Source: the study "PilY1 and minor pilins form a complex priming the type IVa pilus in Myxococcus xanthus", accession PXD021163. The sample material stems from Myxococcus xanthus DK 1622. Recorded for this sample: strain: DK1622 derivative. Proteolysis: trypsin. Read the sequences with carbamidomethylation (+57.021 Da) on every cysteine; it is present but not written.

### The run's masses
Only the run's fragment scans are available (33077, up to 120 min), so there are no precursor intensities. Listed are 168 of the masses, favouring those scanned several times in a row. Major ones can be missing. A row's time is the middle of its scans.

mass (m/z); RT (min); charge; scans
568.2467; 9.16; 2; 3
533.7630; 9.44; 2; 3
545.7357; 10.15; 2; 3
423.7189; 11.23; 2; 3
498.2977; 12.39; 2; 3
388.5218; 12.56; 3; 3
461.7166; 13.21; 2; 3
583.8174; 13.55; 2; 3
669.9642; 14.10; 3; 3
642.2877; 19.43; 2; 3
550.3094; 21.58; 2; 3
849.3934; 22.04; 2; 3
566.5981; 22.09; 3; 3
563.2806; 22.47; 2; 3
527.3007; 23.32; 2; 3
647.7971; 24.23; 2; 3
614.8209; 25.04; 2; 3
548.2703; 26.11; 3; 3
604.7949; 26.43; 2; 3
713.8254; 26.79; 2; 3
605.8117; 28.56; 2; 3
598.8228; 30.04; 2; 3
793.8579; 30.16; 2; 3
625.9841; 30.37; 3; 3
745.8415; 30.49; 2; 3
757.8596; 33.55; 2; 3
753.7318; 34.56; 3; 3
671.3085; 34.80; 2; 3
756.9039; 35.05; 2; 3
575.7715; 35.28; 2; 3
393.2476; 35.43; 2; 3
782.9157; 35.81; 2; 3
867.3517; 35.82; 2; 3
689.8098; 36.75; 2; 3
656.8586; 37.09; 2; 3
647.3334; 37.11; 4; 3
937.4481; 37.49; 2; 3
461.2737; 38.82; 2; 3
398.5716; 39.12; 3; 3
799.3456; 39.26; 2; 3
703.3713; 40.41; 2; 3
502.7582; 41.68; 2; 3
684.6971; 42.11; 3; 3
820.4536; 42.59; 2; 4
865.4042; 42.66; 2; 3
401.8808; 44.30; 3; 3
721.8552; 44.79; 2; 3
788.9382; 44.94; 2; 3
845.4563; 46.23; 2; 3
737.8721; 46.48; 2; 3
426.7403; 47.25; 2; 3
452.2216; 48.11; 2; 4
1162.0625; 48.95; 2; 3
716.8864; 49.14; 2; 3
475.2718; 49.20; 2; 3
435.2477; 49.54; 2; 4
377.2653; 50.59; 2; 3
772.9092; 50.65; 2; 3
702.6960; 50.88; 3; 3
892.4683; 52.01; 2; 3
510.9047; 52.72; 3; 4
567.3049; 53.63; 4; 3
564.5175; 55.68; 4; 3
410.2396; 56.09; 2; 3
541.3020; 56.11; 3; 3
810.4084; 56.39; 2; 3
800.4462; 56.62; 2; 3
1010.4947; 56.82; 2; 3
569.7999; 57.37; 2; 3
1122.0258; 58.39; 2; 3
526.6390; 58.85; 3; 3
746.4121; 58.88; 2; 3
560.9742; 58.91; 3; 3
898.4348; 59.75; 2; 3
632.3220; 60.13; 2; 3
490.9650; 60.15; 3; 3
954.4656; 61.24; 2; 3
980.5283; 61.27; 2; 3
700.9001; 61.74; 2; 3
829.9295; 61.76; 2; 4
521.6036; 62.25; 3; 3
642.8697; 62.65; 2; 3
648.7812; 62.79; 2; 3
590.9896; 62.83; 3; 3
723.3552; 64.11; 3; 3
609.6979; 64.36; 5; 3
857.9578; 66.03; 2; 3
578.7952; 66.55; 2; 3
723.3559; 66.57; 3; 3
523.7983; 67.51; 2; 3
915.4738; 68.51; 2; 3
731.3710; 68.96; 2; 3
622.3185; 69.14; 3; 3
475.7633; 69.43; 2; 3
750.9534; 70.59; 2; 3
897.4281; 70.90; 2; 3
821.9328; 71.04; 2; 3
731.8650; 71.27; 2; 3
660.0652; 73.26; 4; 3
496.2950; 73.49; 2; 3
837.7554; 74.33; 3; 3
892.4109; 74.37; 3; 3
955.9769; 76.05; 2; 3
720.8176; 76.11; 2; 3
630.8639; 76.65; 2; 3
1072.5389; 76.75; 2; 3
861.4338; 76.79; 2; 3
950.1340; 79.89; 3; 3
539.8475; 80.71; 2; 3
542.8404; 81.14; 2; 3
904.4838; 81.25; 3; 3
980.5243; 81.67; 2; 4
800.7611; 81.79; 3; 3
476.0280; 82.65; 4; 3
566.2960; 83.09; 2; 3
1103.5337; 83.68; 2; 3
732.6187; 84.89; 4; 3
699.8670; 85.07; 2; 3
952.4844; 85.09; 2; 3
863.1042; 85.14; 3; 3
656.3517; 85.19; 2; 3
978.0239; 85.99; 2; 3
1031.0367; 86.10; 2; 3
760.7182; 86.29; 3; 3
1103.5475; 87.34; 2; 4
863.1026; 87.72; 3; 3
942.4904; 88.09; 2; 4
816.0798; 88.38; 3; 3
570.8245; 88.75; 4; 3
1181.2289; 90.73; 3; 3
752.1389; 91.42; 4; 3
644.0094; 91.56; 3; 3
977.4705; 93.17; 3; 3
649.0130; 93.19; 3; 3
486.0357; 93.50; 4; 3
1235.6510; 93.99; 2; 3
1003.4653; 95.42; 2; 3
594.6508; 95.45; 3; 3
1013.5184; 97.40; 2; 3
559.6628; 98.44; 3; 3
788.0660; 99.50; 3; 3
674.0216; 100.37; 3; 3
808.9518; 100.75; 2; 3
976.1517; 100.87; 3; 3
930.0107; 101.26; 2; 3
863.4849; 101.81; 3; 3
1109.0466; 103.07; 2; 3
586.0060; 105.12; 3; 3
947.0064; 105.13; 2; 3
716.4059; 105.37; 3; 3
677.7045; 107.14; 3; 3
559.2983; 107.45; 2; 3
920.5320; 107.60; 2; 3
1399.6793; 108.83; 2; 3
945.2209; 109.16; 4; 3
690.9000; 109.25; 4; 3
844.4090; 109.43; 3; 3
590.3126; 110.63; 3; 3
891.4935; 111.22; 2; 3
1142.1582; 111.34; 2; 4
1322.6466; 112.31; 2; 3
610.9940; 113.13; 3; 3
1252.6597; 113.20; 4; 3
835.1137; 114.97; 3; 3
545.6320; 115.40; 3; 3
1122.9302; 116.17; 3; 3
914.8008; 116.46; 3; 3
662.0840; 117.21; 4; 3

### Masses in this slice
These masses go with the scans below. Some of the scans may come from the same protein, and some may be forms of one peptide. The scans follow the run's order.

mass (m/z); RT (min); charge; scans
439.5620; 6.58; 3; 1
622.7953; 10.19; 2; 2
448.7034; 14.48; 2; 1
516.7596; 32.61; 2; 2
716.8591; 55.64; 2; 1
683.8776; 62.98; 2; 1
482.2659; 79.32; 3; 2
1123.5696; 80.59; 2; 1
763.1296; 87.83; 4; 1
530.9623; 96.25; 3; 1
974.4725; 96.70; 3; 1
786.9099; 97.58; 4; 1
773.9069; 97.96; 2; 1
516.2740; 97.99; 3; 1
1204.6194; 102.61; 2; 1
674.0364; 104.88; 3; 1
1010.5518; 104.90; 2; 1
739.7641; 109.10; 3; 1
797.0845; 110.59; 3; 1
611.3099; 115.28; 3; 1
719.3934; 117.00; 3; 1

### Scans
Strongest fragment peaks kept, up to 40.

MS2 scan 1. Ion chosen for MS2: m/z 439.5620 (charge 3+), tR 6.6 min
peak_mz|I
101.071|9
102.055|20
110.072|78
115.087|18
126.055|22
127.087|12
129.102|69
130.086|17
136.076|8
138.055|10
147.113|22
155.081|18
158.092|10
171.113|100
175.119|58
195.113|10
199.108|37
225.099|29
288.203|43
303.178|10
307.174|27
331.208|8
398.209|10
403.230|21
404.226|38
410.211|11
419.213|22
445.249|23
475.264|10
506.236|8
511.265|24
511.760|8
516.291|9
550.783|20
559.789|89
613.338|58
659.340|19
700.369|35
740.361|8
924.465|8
Fragment assignments: y1 +R 175.119; y2 +Q 303.178; y4 +AA 445.249; y5 +A 516.291; y6 +P 613.338; y6^2+ 307.174; y7 +S 700.369; y8^2+ +H 419.213; y9 +S 924.465; y10^2+ +P 511.265; y11^2+ +P 559.789; b2 +TP 199.108; y1-NH3 158.092; y8-H2O^2+ 410.211; y11-H2O^2+ 550.783; a2 171.113; int PP 195.113; int SH 225.099; int PPSHS 506.236; imm(Q) 101.071; imm(H) 110.072
Proposed sequence: TPPPSHSPAAAQR, probability 0.99

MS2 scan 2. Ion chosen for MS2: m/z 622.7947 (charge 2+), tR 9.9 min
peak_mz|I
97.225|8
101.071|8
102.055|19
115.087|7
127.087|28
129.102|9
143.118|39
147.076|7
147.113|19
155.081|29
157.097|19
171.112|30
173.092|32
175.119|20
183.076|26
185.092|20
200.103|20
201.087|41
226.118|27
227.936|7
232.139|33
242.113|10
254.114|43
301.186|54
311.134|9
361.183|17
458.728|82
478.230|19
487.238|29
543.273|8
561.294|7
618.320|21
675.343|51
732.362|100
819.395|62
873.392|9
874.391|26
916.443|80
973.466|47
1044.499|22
Fragment assignments: y1 +R 175.119; y2 +G 232.139; y3 +E 361.183; y5 +TV 561.294; y6 +G 618.320; y7 +G 675.343; y8 +G 732.362; y9 +S 819.395; y10 +P 916.443; y10^2+ 458.728; y11 +G 973.466; y11^2+ 487.238; y12 +A 1044.499; b2 +EA 201.087; y11-H2O^2+ 478.230; b2-H2O 183.076; b3-H2O 254.114; b4-H2O 311.134; a1 102.055; a2 173.092; int GP-CO 127.087; int GP 155.081; int PS-CO 157.097; int PS 185.092; int AAG 200.103; int AGP 226.118; int GPS 242.113
Proposed sequence: EAAGPSGGGTVEGR, probability 0.99

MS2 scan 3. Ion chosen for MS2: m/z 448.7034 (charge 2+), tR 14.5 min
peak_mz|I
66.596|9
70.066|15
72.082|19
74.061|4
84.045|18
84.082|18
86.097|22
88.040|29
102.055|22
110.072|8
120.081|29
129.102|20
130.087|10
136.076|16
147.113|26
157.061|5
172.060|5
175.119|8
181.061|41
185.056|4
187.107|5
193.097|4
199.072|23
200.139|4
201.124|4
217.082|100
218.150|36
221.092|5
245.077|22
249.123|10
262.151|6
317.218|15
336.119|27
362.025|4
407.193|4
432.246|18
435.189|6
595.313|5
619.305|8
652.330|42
Fragment assignments: y1 +K 147.113; y2 +A 218.150; y3 +V 317.218; y4 +D 432.246; y5 +Y 595.313; y6 +G 652.330; b2 +DE 245.077; y1-H2O 129.102; y1-NH3 130.087; y2-H2O 200.139; y2-NH3 201.124; a1 88.040; a2 217.082; int GY-CO 193.097; int GY 221.092; int GYD 336.119; int GYDV 435.189; imm(V) 72.082; imm(E-H2O) 84.045; imm(K-NH3) 84.082; imm(E) 102.055; imm(Y) 136.076
Proposed sequence: DEGYDVAK, probability 0.99

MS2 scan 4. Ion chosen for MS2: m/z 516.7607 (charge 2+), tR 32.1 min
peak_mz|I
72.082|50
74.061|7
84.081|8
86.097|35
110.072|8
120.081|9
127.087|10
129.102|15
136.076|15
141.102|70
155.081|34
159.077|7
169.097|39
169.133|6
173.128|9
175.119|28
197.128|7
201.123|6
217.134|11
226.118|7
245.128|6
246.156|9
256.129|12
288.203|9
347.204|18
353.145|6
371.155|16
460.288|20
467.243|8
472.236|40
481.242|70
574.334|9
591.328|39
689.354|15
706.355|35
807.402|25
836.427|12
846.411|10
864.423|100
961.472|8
Fragment assignments: y1 +R 175.119; y2 +A 246.156; y3 +T 347.204; y4 +L 460.288; y5 +M 591.328; y6 +D 706.355; y7 +T 807.402; y8 +G 864.423; y9 +P 961.472; y9^2+ 481.242; b2 +AP 169.097; b3 +G 226.118; y8-H2O 846.411; y9-H2O^2+ 472.236; a2 141.102; int PG-CO 127.087; int PG 155.081; int GT 159.077; int PGT 256.129; int PGTD 371.155; imm(T) 74.061; imm(L/I) 86.097
Proposed sequence: APGTDMLTAR, probability 0.99

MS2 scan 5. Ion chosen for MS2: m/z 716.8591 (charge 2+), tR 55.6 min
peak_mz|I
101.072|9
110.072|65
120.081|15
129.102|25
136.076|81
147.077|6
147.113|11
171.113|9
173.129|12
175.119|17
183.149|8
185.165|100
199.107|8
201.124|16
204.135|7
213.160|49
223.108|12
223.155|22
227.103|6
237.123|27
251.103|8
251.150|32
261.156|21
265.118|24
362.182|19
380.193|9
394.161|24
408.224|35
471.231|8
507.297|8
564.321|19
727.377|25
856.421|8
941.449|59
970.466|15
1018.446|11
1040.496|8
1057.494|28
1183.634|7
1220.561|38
Fragment assignments: y1 +K 147.113; y2 +G 204.135; y3 +G 261.156; y4 +F 408.224; y5 +V 507.297; y6 +G 564.321; y7 +Y 727.377; y8 +E 856.421; y9 +N 970.466; y10 +S 1057.494; y11 +Y 1220.561; b2 +LV 213.160; y1-H2O 129.102; a2 185.165; int YS-CO 223.108; int YS 251.103; imm(F) 120.081; imm(Y) 136.076
Proposed sequence: LVYSNEYGVFGGK, probability 0.99

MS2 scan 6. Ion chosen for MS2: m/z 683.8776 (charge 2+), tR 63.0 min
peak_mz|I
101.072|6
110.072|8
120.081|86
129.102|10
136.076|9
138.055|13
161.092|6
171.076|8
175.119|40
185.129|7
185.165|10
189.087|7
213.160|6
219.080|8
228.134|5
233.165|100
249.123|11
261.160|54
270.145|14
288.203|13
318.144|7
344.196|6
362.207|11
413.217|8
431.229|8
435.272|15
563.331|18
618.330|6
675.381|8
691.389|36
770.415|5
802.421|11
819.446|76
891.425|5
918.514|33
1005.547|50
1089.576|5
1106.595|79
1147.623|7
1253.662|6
Fragment assignments: y1 +R 175.119; y2 +I 288.203; y3 +F 435.272; y4 +Q 563.331; y5 +Q 691.389; y6 +Q 819.446; y7 +V 918.514; y8 +S 1005.547; y9 +T 1106.595; y10 +F 1253.662; b2 +LF 261.160; b3 +T 362.207; y6-NH3 802.421; y9-NH3 1089.576; y10-H2O^2+ 618.330; b3-H2O 344.196; b4-H2O 431.229; a2 233.165; int TS-CO 161.092; int TS-H2O 171.076; int TS 189.087; int VQ 228.134; int FT 249.123; imm(Q) 101.072; imm(F) 120.081
Proposed sequence: LFTSVQQQFIR, probability 0.99

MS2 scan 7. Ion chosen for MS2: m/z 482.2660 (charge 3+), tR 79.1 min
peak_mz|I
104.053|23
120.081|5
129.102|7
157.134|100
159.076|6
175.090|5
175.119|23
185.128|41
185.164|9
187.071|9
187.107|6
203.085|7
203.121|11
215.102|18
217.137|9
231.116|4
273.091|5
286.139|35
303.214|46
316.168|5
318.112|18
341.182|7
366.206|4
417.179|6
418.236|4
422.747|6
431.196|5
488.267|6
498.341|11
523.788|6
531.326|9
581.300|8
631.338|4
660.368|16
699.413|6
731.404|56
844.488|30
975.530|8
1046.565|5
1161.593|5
Fragment assignments: y1 +R 175.119; y2 +K 303.214; y3 +D 418.236; y4 +I 531.326; y5 +E 660.368; y6 +A 731.404; y6^2+ 366.206; y7 +I 844.488; y7^2+ 422.747; y8 +M 975.530; y8^2+ 488.267; y9 +A 1046.565; y9^2+ 523.788; y10 +D 1161.593; y10^2+ 581.300; b2 +AL 185.128; a2 157.134; int DA-CO 159.076; int AM-CO 175.090; int DA 187.071; int VD-CO 187.107; int AM 203.085; int VD 215.102; int VDA 286.139; int AMI 316.168; int DAM 318.112; int VDAM 417.179; int DAMI 431.196; imm(M) 104.053
Proposed sequence: ALVDAMIAEIDKR, probability 0.99

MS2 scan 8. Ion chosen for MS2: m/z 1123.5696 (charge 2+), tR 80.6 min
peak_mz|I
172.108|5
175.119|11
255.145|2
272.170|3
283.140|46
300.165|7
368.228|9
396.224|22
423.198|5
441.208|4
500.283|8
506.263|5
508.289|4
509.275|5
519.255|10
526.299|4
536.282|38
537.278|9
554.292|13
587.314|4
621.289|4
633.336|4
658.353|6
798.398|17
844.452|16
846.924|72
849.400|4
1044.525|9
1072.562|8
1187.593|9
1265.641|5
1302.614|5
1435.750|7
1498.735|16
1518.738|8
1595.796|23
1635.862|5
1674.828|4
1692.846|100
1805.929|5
Fragment assignments: y1 +R 175.119; y4 +PLD 500.283; y5 +S 587.314; y6 +A 658.353; y8 +SV 844.452; y10 +ID 1072.562; y11 +D 1187.593; y12 +D 1302.614; y14 +PV 1498.735; y15 +P 1595.796; y15^2+ 798.398; y16 +P 1692.846; y16^2+ 846.924; y17 +L 1805.929; y20^2+ +PGQ 1044.525; b5 441.208; b6 +L 554.292; y16-H2O 1674.828; b5-H2O 423.198; b6-H2O 536.282; b7-H2O 633.336; a6 526.299; int PGQ 283.140; int PGQL 396.224; int PPPVD 506.263; int PPPVDD 621.289
Proposed sequence: GTPGQLPPPVDDIDSVASPLDR, probability 0.99

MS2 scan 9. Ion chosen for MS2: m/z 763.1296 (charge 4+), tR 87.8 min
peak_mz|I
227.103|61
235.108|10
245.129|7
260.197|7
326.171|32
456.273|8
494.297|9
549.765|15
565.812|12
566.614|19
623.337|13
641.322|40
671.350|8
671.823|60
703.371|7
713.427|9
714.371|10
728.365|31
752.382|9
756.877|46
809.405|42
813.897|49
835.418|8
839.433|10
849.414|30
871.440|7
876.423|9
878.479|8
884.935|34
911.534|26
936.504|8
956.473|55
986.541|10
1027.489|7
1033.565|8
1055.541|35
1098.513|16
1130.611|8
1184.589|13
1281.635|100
Fragment assignments: y2 +LK 260.197; y4 +SF 494.297; y5 +E 623.337; y6 +E 752.382; y7 +G 809.405; y8 +F 956.473; y9 +V 1055.541; y10 +E 1184.589; y11 +P 1281.635; y11^2+ 641.322; y24^3+ 835.418; b10 1027.489; b11 +A 1098.513; b11^2+ 549.765; b13^2+ +PF 671.823; b14^2+ +I 728.365; b15^2+ +G 756.877; b16^2+ +N 813.897; b17^2+ +A 849.414; b17^3+ 566.614; b18^2+ +A 884.935; b18-NH3^2+ 876.423; int PE 227.103; int SF 235.108; int PF 245.129; int PEV 326.171
Proposed sequence: KCASVAAMAHAPFIGNAAPEVFGEESFLK, probability 0.99

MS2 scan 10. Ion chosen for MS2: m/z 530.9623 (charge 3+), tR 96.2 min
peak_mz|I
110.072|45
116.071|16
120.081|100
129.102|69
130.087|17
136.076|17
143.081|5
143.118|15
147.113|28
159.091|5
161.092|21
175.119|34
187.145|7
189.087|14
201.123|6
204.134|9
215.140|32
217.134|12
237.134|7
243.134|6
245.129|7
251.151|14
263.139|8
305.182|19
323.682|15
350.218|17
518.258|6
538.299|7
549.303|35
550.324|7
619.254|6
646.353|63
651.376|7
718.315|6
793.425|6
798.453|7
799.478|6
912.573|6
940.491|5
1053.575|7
Fragment assignments: y1 +K 147.113; y2 +G 204.134; y3 +T 305.182; y5 +PF 549.303; y6 +P 646.353; y6^2+ 323.682; y7 +F 793.425; y8 +F 940.491; y9 +L 1053.575; b2 +TS 189.087; b5 +LVH 538.299; b7 +LF 798.453; y1-H2O 129.102; y1-NH3 130.087; a2 161.092; int SL 201.123; int FP-CO 217.134; int VH 237.134; int FP 245.129; int HL 251.151; int LVH 350.218; imm(H) 110.072; imm(F) 120.081
Proposed sequence: TSLVHLFFPPFTGK, probability 0.99

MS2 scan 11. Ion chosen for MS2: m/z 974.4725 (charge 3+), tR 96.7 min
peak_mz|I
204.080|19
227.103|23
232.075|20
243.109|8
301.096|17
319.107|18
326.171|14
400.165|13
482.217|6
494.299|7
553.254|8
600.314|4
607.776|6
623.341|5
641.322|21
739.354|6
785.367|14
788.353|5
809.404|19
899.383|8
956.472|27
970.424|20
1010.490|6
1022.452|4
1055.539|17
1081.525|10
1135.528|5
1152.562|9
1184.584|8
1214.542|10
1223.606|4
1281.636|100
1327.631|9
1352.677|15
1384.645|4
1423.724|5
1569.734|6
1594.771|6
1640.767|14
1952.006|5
Against scan 9, this peptide measures about 128.09 Da lighter. The peaks in common include that scan's y4, y5, y7, y8, y9, y10, y11 and y11^2+. Shifted by that mass, divided by the ion's charge: that scan's b10 to 899.383 (b9 here), b11 to 970.424 (b10 here), b13^2+ to 607.776 (b12^2+ here), b17^2+ to 785.367 (b16^2+ here).
Fragment assignments: y4 494.299; y5 +E 623.341; y7 +GE 809.404; y8 +F 956.472; y9 +V 1055.539; y10 +E 1184.584; y11 +P 1281.636; y11^2+ 641.322; y12 +A 1352.677; y13 +A 1423.724; y15 +GN 1594.771; b2 +CA 232.075; b3 +S 319.107; b9 899.383; b10 +A 970.424; b12 +PF 1214.542; b12^2+ 607.776; b13 +I 1327.631; b14 +G 1384.645; b16 +NA 1569.734; b16^2+ 785.367; b17 +A 1640.767; b3-H2O 301.096; b4-H2O 400.165; a2 204.080; int PE 227.103; int GNA 243.109; int PEV 326.171; int PFIGNA 600.314
Proposed sequence: CASVAAMAHAPFIGNAAPEVFGEESFLK, probability 0.99

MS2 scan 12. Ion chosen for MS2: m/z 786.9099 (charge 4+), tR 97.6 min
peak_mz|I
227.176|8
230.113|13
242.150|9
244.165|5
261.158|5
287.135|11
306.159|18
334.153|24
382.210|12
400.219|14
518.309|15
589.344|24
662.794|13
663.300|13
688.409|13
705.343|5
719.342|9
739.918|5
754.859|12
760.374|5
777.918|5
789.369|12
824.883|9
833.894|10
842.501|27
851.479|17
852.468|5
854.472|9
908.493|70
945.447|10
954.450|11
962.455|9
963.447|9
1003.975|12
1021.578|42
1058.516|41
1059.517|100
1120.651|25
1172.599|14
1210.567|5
Fragment assignments: y5 518.309; y6 +A 589.344; y7 +V 688.409; y8 +Y 851.479; y9 +G 908.493; y10 +I 1021.578; y11 +V 1120.651; y15^2+ 739.918; y18^2+ +ASA 854.472; b2 +FW 334.153; b11^2+ 662.794; b12^2+ +I 719.342; b13^2+ +A 754.859; b15^2+ +SA 833.894; b18^2+ +ATS 963.447; y24-NH3^2+ 1172.599; b14-H2O^2+ 789.369; b15-H2O^2+ 824.883; b18-H2O^2+ 954.450; b19-H2O^2+ 1003.975; a2 306.159; int ASA 230.113; int GIA 242.150; int AGGT 287.135; b11^2+ isotope 663.300
Proposed sequence: FWLAEHHNMTGIASAATSVVIGYVAGGTKR, probability 0.90

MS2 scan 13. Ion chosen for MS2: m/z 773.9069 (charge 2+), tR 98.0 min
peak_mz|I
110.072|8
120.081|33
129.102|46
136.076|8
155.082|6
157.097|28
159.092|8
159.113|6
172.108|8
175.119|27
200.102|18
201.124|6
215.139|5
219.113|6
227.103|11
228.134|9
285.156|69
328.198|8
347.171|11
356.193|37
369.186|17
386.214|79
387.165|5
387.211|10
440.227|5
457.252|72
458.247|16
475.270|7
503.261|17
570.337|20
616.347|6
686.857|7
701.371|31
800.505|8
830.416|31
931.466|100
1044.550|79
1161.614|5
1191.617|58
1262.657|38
Fragment assignments: y1 +R 175.119; y3 +PN 386.214; y4 +A 457.252; y5 +L 570.337; y6 +M 701.371; y7 +E 830.416; y8 +T 931.466; y9 +I 1044.550; y10 +F 1191.617; y11 +A 1262.657; b2 +GV 157.097; b3 +Q 285.156; b4 +A 356.193; b5 +F 503.261; b6 +I 616.347; y3-NH3 369.186; y4-NH3 440.227; y12-H2O^2+ 686.857; a2 129.102; a4 328.198; a5 475.270; int QA-CO 172.108; int QA 200.102; int IT 215.139; int AF 219.113; int VQ 228.134; int QAF 347.171; imm(F) 120.081
Proposed sequence: GVQAFITEMLAPNR, probability 0.99

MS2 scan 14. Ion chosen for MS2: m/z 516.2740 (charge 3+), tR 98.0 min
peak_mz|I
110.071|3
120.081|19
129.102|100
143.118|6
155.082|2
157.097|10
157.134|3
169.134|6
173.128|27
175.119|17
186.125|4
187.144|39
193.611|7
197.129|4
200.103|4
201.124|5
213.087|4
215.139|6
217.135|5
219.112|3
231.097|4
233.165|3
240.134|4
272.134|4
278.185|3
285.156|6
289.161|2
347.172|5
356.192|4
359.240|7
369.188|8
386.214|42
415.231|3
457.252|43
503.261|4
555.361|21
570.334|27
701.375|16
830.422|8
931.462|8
Same neutral mass as scan 13, in a different charge state and at about the same time. The peaks in common include that scan's b5, y1, y3, y4, y5, y6, y7 and y8.
Fragment assignments: y1 +R 175.119; y2 +N 289.161; y3 +P 386.214; y3^2+ 193.611; y4 +A 457.252; y5 +L 570.334; y6 +M 701.375; y7 +E 830.422; y8 +T 931.462; b2 +GV 157.097; b3 +Q 285.156; b4 +A 356.192; b5 +F 503.261; y2-NH3 272.134; y3-NH3 369.188; a2 129.102; int IT-CO 187.144; int IT-H2O 197.129; int QA 200.103; int TE-H2O 213.087; int IT 215.139; int AF 219.112; int TE 231.097; int QAF 347.172; imm(F) 120.081
Proposed sequence: GVQAFITEMLAPNR, probability 0.99

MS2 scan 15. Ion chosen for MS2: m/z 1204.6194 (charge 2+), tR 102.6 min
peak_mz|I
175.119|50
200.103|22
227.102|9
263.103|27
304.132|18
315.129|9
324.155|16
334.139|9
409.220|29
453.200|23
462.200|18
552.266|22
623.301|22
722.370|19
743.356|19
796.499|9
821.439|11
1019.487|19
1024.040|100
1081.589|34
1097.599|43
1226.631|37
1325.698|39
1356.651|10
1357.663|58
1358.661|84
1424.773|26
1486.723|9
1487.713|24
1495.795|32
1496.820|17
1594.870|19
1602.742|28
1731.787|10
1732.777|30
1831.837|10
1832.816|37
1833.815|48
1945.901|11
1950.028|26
Fragment assignments: y1 +R 175.119; y11 1097.599; y12 +E 1226.631; y13 +V 1325.698; y14 +V 1424.773; y15 +A 1495.795; y16 +V 1594.870; y19 +PEE 1950.028; y20^2+ +P 1024.040; int PPE 324.155; int PPEE 453.200; int PPEEV 552.266; int PPEEVA 623.301
Proposed sequence: DVFPPEEVAVVEGGPEVGEALLR, probability 0.90
Probably co-isolated: FDAQLTEDEPELFQAFDAYR/2 at m/z 1203.05, with b2 263.103; b3 334.139; y3 409.220; b4 462.200; y11 1356.651

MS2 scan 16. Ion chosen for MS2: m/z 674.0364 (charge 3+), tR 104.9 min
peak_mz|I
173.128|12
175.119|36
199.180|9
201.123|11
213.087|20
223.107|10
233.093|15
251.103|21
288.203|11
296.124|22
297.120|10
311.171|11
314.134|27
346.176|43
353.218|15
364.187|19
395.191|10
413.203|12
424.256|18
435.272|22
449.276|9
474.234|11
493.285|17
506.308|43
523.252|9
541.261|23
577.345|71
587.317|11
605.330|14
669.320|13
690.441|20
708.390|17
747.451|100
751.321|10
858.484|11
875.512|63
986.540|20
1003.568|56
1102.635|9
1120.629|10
Fragment assignments: y1 +R 175.119; y2 +I 288.203; y3 +F 435.272; y4 +A 506.308; y5 +A 577.345; y7 +GL 747.451; y8 +Q 875.512; y9 +Q 1003.568; y10 +V 1102.635; y13^2+ +PDT 708.390; b2 +YS 251.103; b3 +I 364.187; b6 +IGA 605.330; y8-NH3 858.484; y9-NH3 986.540; b2-H2O 233.093; b3-H2O 346.176; b6-H2O 587.317; a2 223.107; int SI-CO 173.128; int SI 201.123; int PD 213.087; int PDT-H2O 296.124; int PDT 314.134; int PDTV 413.203; int PDTVQ 541.261; int PDTVQQ 669.320
Proposed sequence: YSIIGAPDTVQQGLAAFIR, probability 0.99

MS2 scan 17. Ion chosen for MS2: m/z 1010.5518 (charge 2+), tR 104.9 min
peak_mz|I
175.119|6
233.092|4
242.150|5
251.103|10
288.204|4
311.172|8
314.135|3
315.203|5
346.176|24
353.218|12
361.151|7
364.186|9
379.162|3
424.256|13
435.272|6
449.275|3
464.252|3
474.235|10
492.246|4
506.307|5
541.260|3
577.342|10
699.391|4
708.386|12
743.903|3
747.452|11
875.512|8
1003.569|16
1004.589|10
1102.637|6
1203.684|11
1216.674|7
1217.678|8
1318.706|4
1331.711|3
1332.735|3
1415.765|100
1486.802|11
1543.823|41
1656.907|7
Same neutral mass as scan 16, in a different charge state and at about the same time. Shared peaks include scan 16's y3, y4, y5, y7, y8, y9, y10 and y13^2+.
Fragment assignments: y1 +R 175.119; y2 +I 288.204; y3 +F 435.272; y4 +A 506.307; y5 +A 577.342; y7 +GL 747.452; y8 +Q 875.512; y9 +Q 1003.569; y10 +V 1102.637; y11 +T 1203.684; y12 +D 1318.706; y13 +P 1415.765; y13^2+ 708.386; y14 +A 1486.802; y14^2+ 743.903; y15 +G 1543.823; y16 +I 1656.907; b2 +YS 251.103; b3 +I 364.186; b2-H2O 233.092; b3-H2O 346.176; int IGA 242.150; int PDT 314.135; int PDTVQ 541.260
Proposed sequence: YSIIGAPDTVQQGLAAFIR, probability 0.99

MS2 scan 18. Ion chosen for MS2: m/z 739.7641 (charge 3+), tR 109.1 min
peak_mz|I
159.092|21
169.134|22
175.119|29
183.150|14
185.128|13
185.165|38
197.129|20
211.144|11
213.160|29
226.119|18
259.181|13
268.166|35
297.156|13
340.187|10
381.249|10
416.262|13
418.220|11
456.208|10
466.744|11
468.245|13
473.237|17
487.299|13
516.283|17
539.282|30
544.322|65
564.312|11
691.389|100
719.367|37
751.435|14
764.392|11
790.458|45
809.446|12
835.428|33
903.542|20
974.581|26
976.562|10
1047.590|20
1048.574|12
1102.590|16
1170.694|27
Fragment assignments: y1 +R 175.119; y4 +GLA 416.262; y5 +A 487.299; y6 +G 544.322; y7 +F 691.389; y8 +V 790.458; y9 +L 903.542; y10 +A 974.581; y12 +PV 1170.694; b2 +IV 213.160; b7 751.435; b10 +PQA 1047.590; a2 185.165; int VP-CO 169.134; int PL-CO 183.150; int AL 185.128; int VP 197.129; int PL 211.144; int PQ 226.119; int APV 268.166; int QAP 297.156; int PLE 340.187; int PVAL 381.249; int PLEQ 468.245; int PLEQA 539.282; int PQAPVA 564.312
Proposed sequence: IVPLEQAPQAPVALVFGAGLAR, probability 0.99

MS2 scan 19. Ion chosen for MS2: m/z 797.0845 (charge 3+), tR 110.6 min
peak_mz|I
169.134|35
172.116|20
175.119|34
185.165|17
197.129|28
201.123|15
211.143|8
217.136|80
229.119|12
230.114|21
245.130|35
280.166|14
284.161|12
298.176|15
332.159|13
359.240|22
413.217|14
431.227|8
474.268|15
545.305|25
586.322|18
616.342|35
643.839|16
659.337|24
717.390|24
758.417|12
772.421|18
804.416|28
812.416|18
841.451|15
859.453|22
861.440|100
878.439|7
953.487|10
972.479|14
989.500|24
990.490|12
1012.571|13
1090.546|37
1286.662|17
Fragment assignments: y1 +R 175.119; y3 +AL 359.240; y4 +D 474.268; y5 +A 545.305; y6 +A 616.342; y7 +T 717.390; y8 +S 804.416; y9 +G 861.440; y9^2+ 431.227; y10 +Q 989.500; y11 +T 1090.546; y13 +PV 1286.662; y13^2+ 643.839; b2 +MI 245.130; y10-NH3 972.479; a2 217.136; int PV-CO 169.134; int PV 197.129; int LS 201.123; int IP 211.143; int LD 229.119; int TQ 230.114; int LSP-H2O 280.166; int SPV 284.161; int LSP 298.176; int PFS 332.159; int PFSVLD 659.337
Proposed sequence: MIPFSVLDLSPVTQGSTAADALR, probability 0.99

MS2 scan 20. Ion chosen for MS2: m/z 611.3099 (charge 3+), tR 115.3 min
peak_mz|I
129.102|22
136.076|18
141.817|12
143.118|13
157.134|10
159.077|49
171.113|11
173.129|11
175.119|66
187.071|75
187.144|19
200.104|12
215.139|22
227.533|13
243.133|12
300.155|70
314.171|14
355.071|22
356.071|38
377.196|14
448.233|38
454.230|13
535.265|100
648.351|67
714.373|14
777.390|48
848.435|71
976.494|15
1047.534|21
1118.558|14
Fragment assignments: y1 +R 175.119; y3 +AM 377.196; y4 +A 448.233; y5 +S 535.265; y6 +L 648.351; y7 +E 777.390; y8 +A 848.435; y9 +Q 976.494; y10 +A 1047.534; y11 +A 1118.558; b2 +DA 187.071; b3 +L 300.155; b7 714.373; b5-H2O 454.230; a2 159.077; int TL-CO 187.144; int AQ 200.104; int TL 215.139; int LE 243.133; int LEA 314.171
Proposed sequence: DALATLEAAQAELSAAMR, probability 0.99

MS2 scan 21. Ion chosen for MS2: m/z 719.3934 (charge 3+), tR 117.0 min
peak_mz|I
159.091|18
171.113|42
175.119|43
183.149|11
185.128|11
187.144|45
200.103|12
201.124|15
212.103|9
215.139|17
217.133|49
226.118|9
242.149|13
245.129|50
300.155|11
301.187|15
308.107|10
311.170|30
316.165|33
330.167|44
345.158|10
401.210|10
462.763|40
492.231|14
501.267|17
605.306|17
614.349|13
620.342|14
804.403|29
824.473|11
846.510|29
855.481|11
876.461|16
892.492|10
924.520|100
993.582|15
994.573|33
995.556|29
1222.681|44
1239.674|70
Fragment assignments: y3 +GPK 301.187; y5 +AE 501.267; y6 +L 614.349; y9 +PNV 924.520; y9^2+ 462.763; y10 +A 995.556; y12 +PF 1239.674; y12^2+ 620.342; b2 +FC 308.107; b4 +LA 492.231; b5 +L 605.306; b7 +AQ 804.403; y16-NH3^2+ 824.473; int PNV 311.170; int PFA 316.165; int CLA 345.158
Proposed sequence: FCLALAQLPFAPNVLAEGPK, probability 0.99

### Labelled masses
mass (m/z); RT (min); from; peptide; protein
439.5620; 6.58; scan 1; TPPPSHSPAAAQR; Imelysin-like domain-containing protein (Q1D849)
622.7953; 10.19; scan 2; EAAGPSGGGTVEGR; NifU family protein (Q1CZL7)
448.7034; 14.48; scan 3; DEGYDVAK; Type VI secretion protein (Q1D304)
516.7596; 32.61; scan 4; APGTDMLTAR; Luciferase-like monooxygenase (Q1D275)
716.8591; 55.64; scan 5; LVYSNEYGVFGGK; Type VI secretion protein (Q1D304)
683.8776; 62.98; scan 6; LFTSVQQQFIR; Luciferase-like monooxygenase (Q1D275)
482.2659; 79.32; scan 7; ALVDAMIAEIDKR; Type VI secretion protein (Q1D304)
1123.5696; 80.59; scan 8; GTPGQLPPPVDDIDSVASPLDR; Luciferase-like monooxygenase (Q1D275)
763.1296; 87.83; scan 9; KCASVAAMAHAPFIGNAAPEVFGEESFLK; Type VI secretion protein (Q1D304)
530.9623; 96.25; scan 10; TSLVHLFFPPFTGK; Aldehyde dehydrogenase (Q1DEN0)
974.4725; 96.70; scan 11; CASVAAMAHAPFIGNAAPEVFGEESFLK; Type VI secretion protein (Q1D304)
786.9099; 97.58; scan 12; FWLAEHHNMTGIASAATSVVIGYVAGGTKR; Luciferase-like monooxygenase (Q1D275)
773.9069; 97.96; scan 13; GVQAFITEMLAPNR; Type VI secretion protein (Q1D304)
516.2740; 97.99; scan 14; GVQAFITEMLAPNR; Type VI secretion protein (Q1D304)
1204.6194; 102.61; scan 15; DVFPPEEVAVVEGGPEVGEALLR; Aldehyde dehydrogenase (Q1DEN0)
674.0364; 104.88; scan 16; YSIIGAPDTVQQGLAAFIR; Luciferase-like monooxygenase (Q1D275)
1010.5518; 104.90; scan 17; YSIIGAPDTVQQGLAAFIR; Luciferase-like monooxygenase (Q1D275)
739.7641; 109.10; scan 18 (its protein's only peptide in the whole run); IVPLEQAPQAPVALVFGAGLAR; SanA protein (Q1CX32) (rests on one peptide)
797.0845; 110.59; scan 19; MIPFSVLDLSPVTQGSTAADALR; Luciferase-like monooxygenase (Q1D275)
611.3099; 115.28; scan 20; DALATLEAAQAELSAAMR; Imelysin-like domain-containing protein (Q1D849)
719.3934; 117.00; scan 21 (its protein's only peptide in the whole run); FCLALAQLPFAPNVLAEGPK; ABC transporter, ATP-binding protein (Q1D0V0) (rests on one peptide)

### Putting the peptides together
- Scans 1 and 20: 2 peptides of Imelysin-like domain-containing protein (MXAN_2965, Q1D849). These scans cover residues 103-115 and 213-230 of its 407 residues.
- Scans 3, 5, 7, 9, 11, 13 and 14: 6 peptides of Type VI secretion protein (MXAN_4808, Q1D304). These scans cover residues 35-42, 44-57, 65-77, 144-156 and 179-207 of its 494 residues.
- Scans 4, 6, 8, 12, 16, 17 and 19: 6 peptides of Luciferase-like monooxygenase (MXAN_5094, Q1D275). These scans cover residues 1-23, 40-69, 109-118, 234-244, 248-269 and 278-296 of its 338 residues.
- Scans 10 and 15: 2 peptides of Aldehyde dehydrogenase (MXAN_0625, Q1DEN0). These scans cover residues 167-189 and 453-466 of its 479 residues.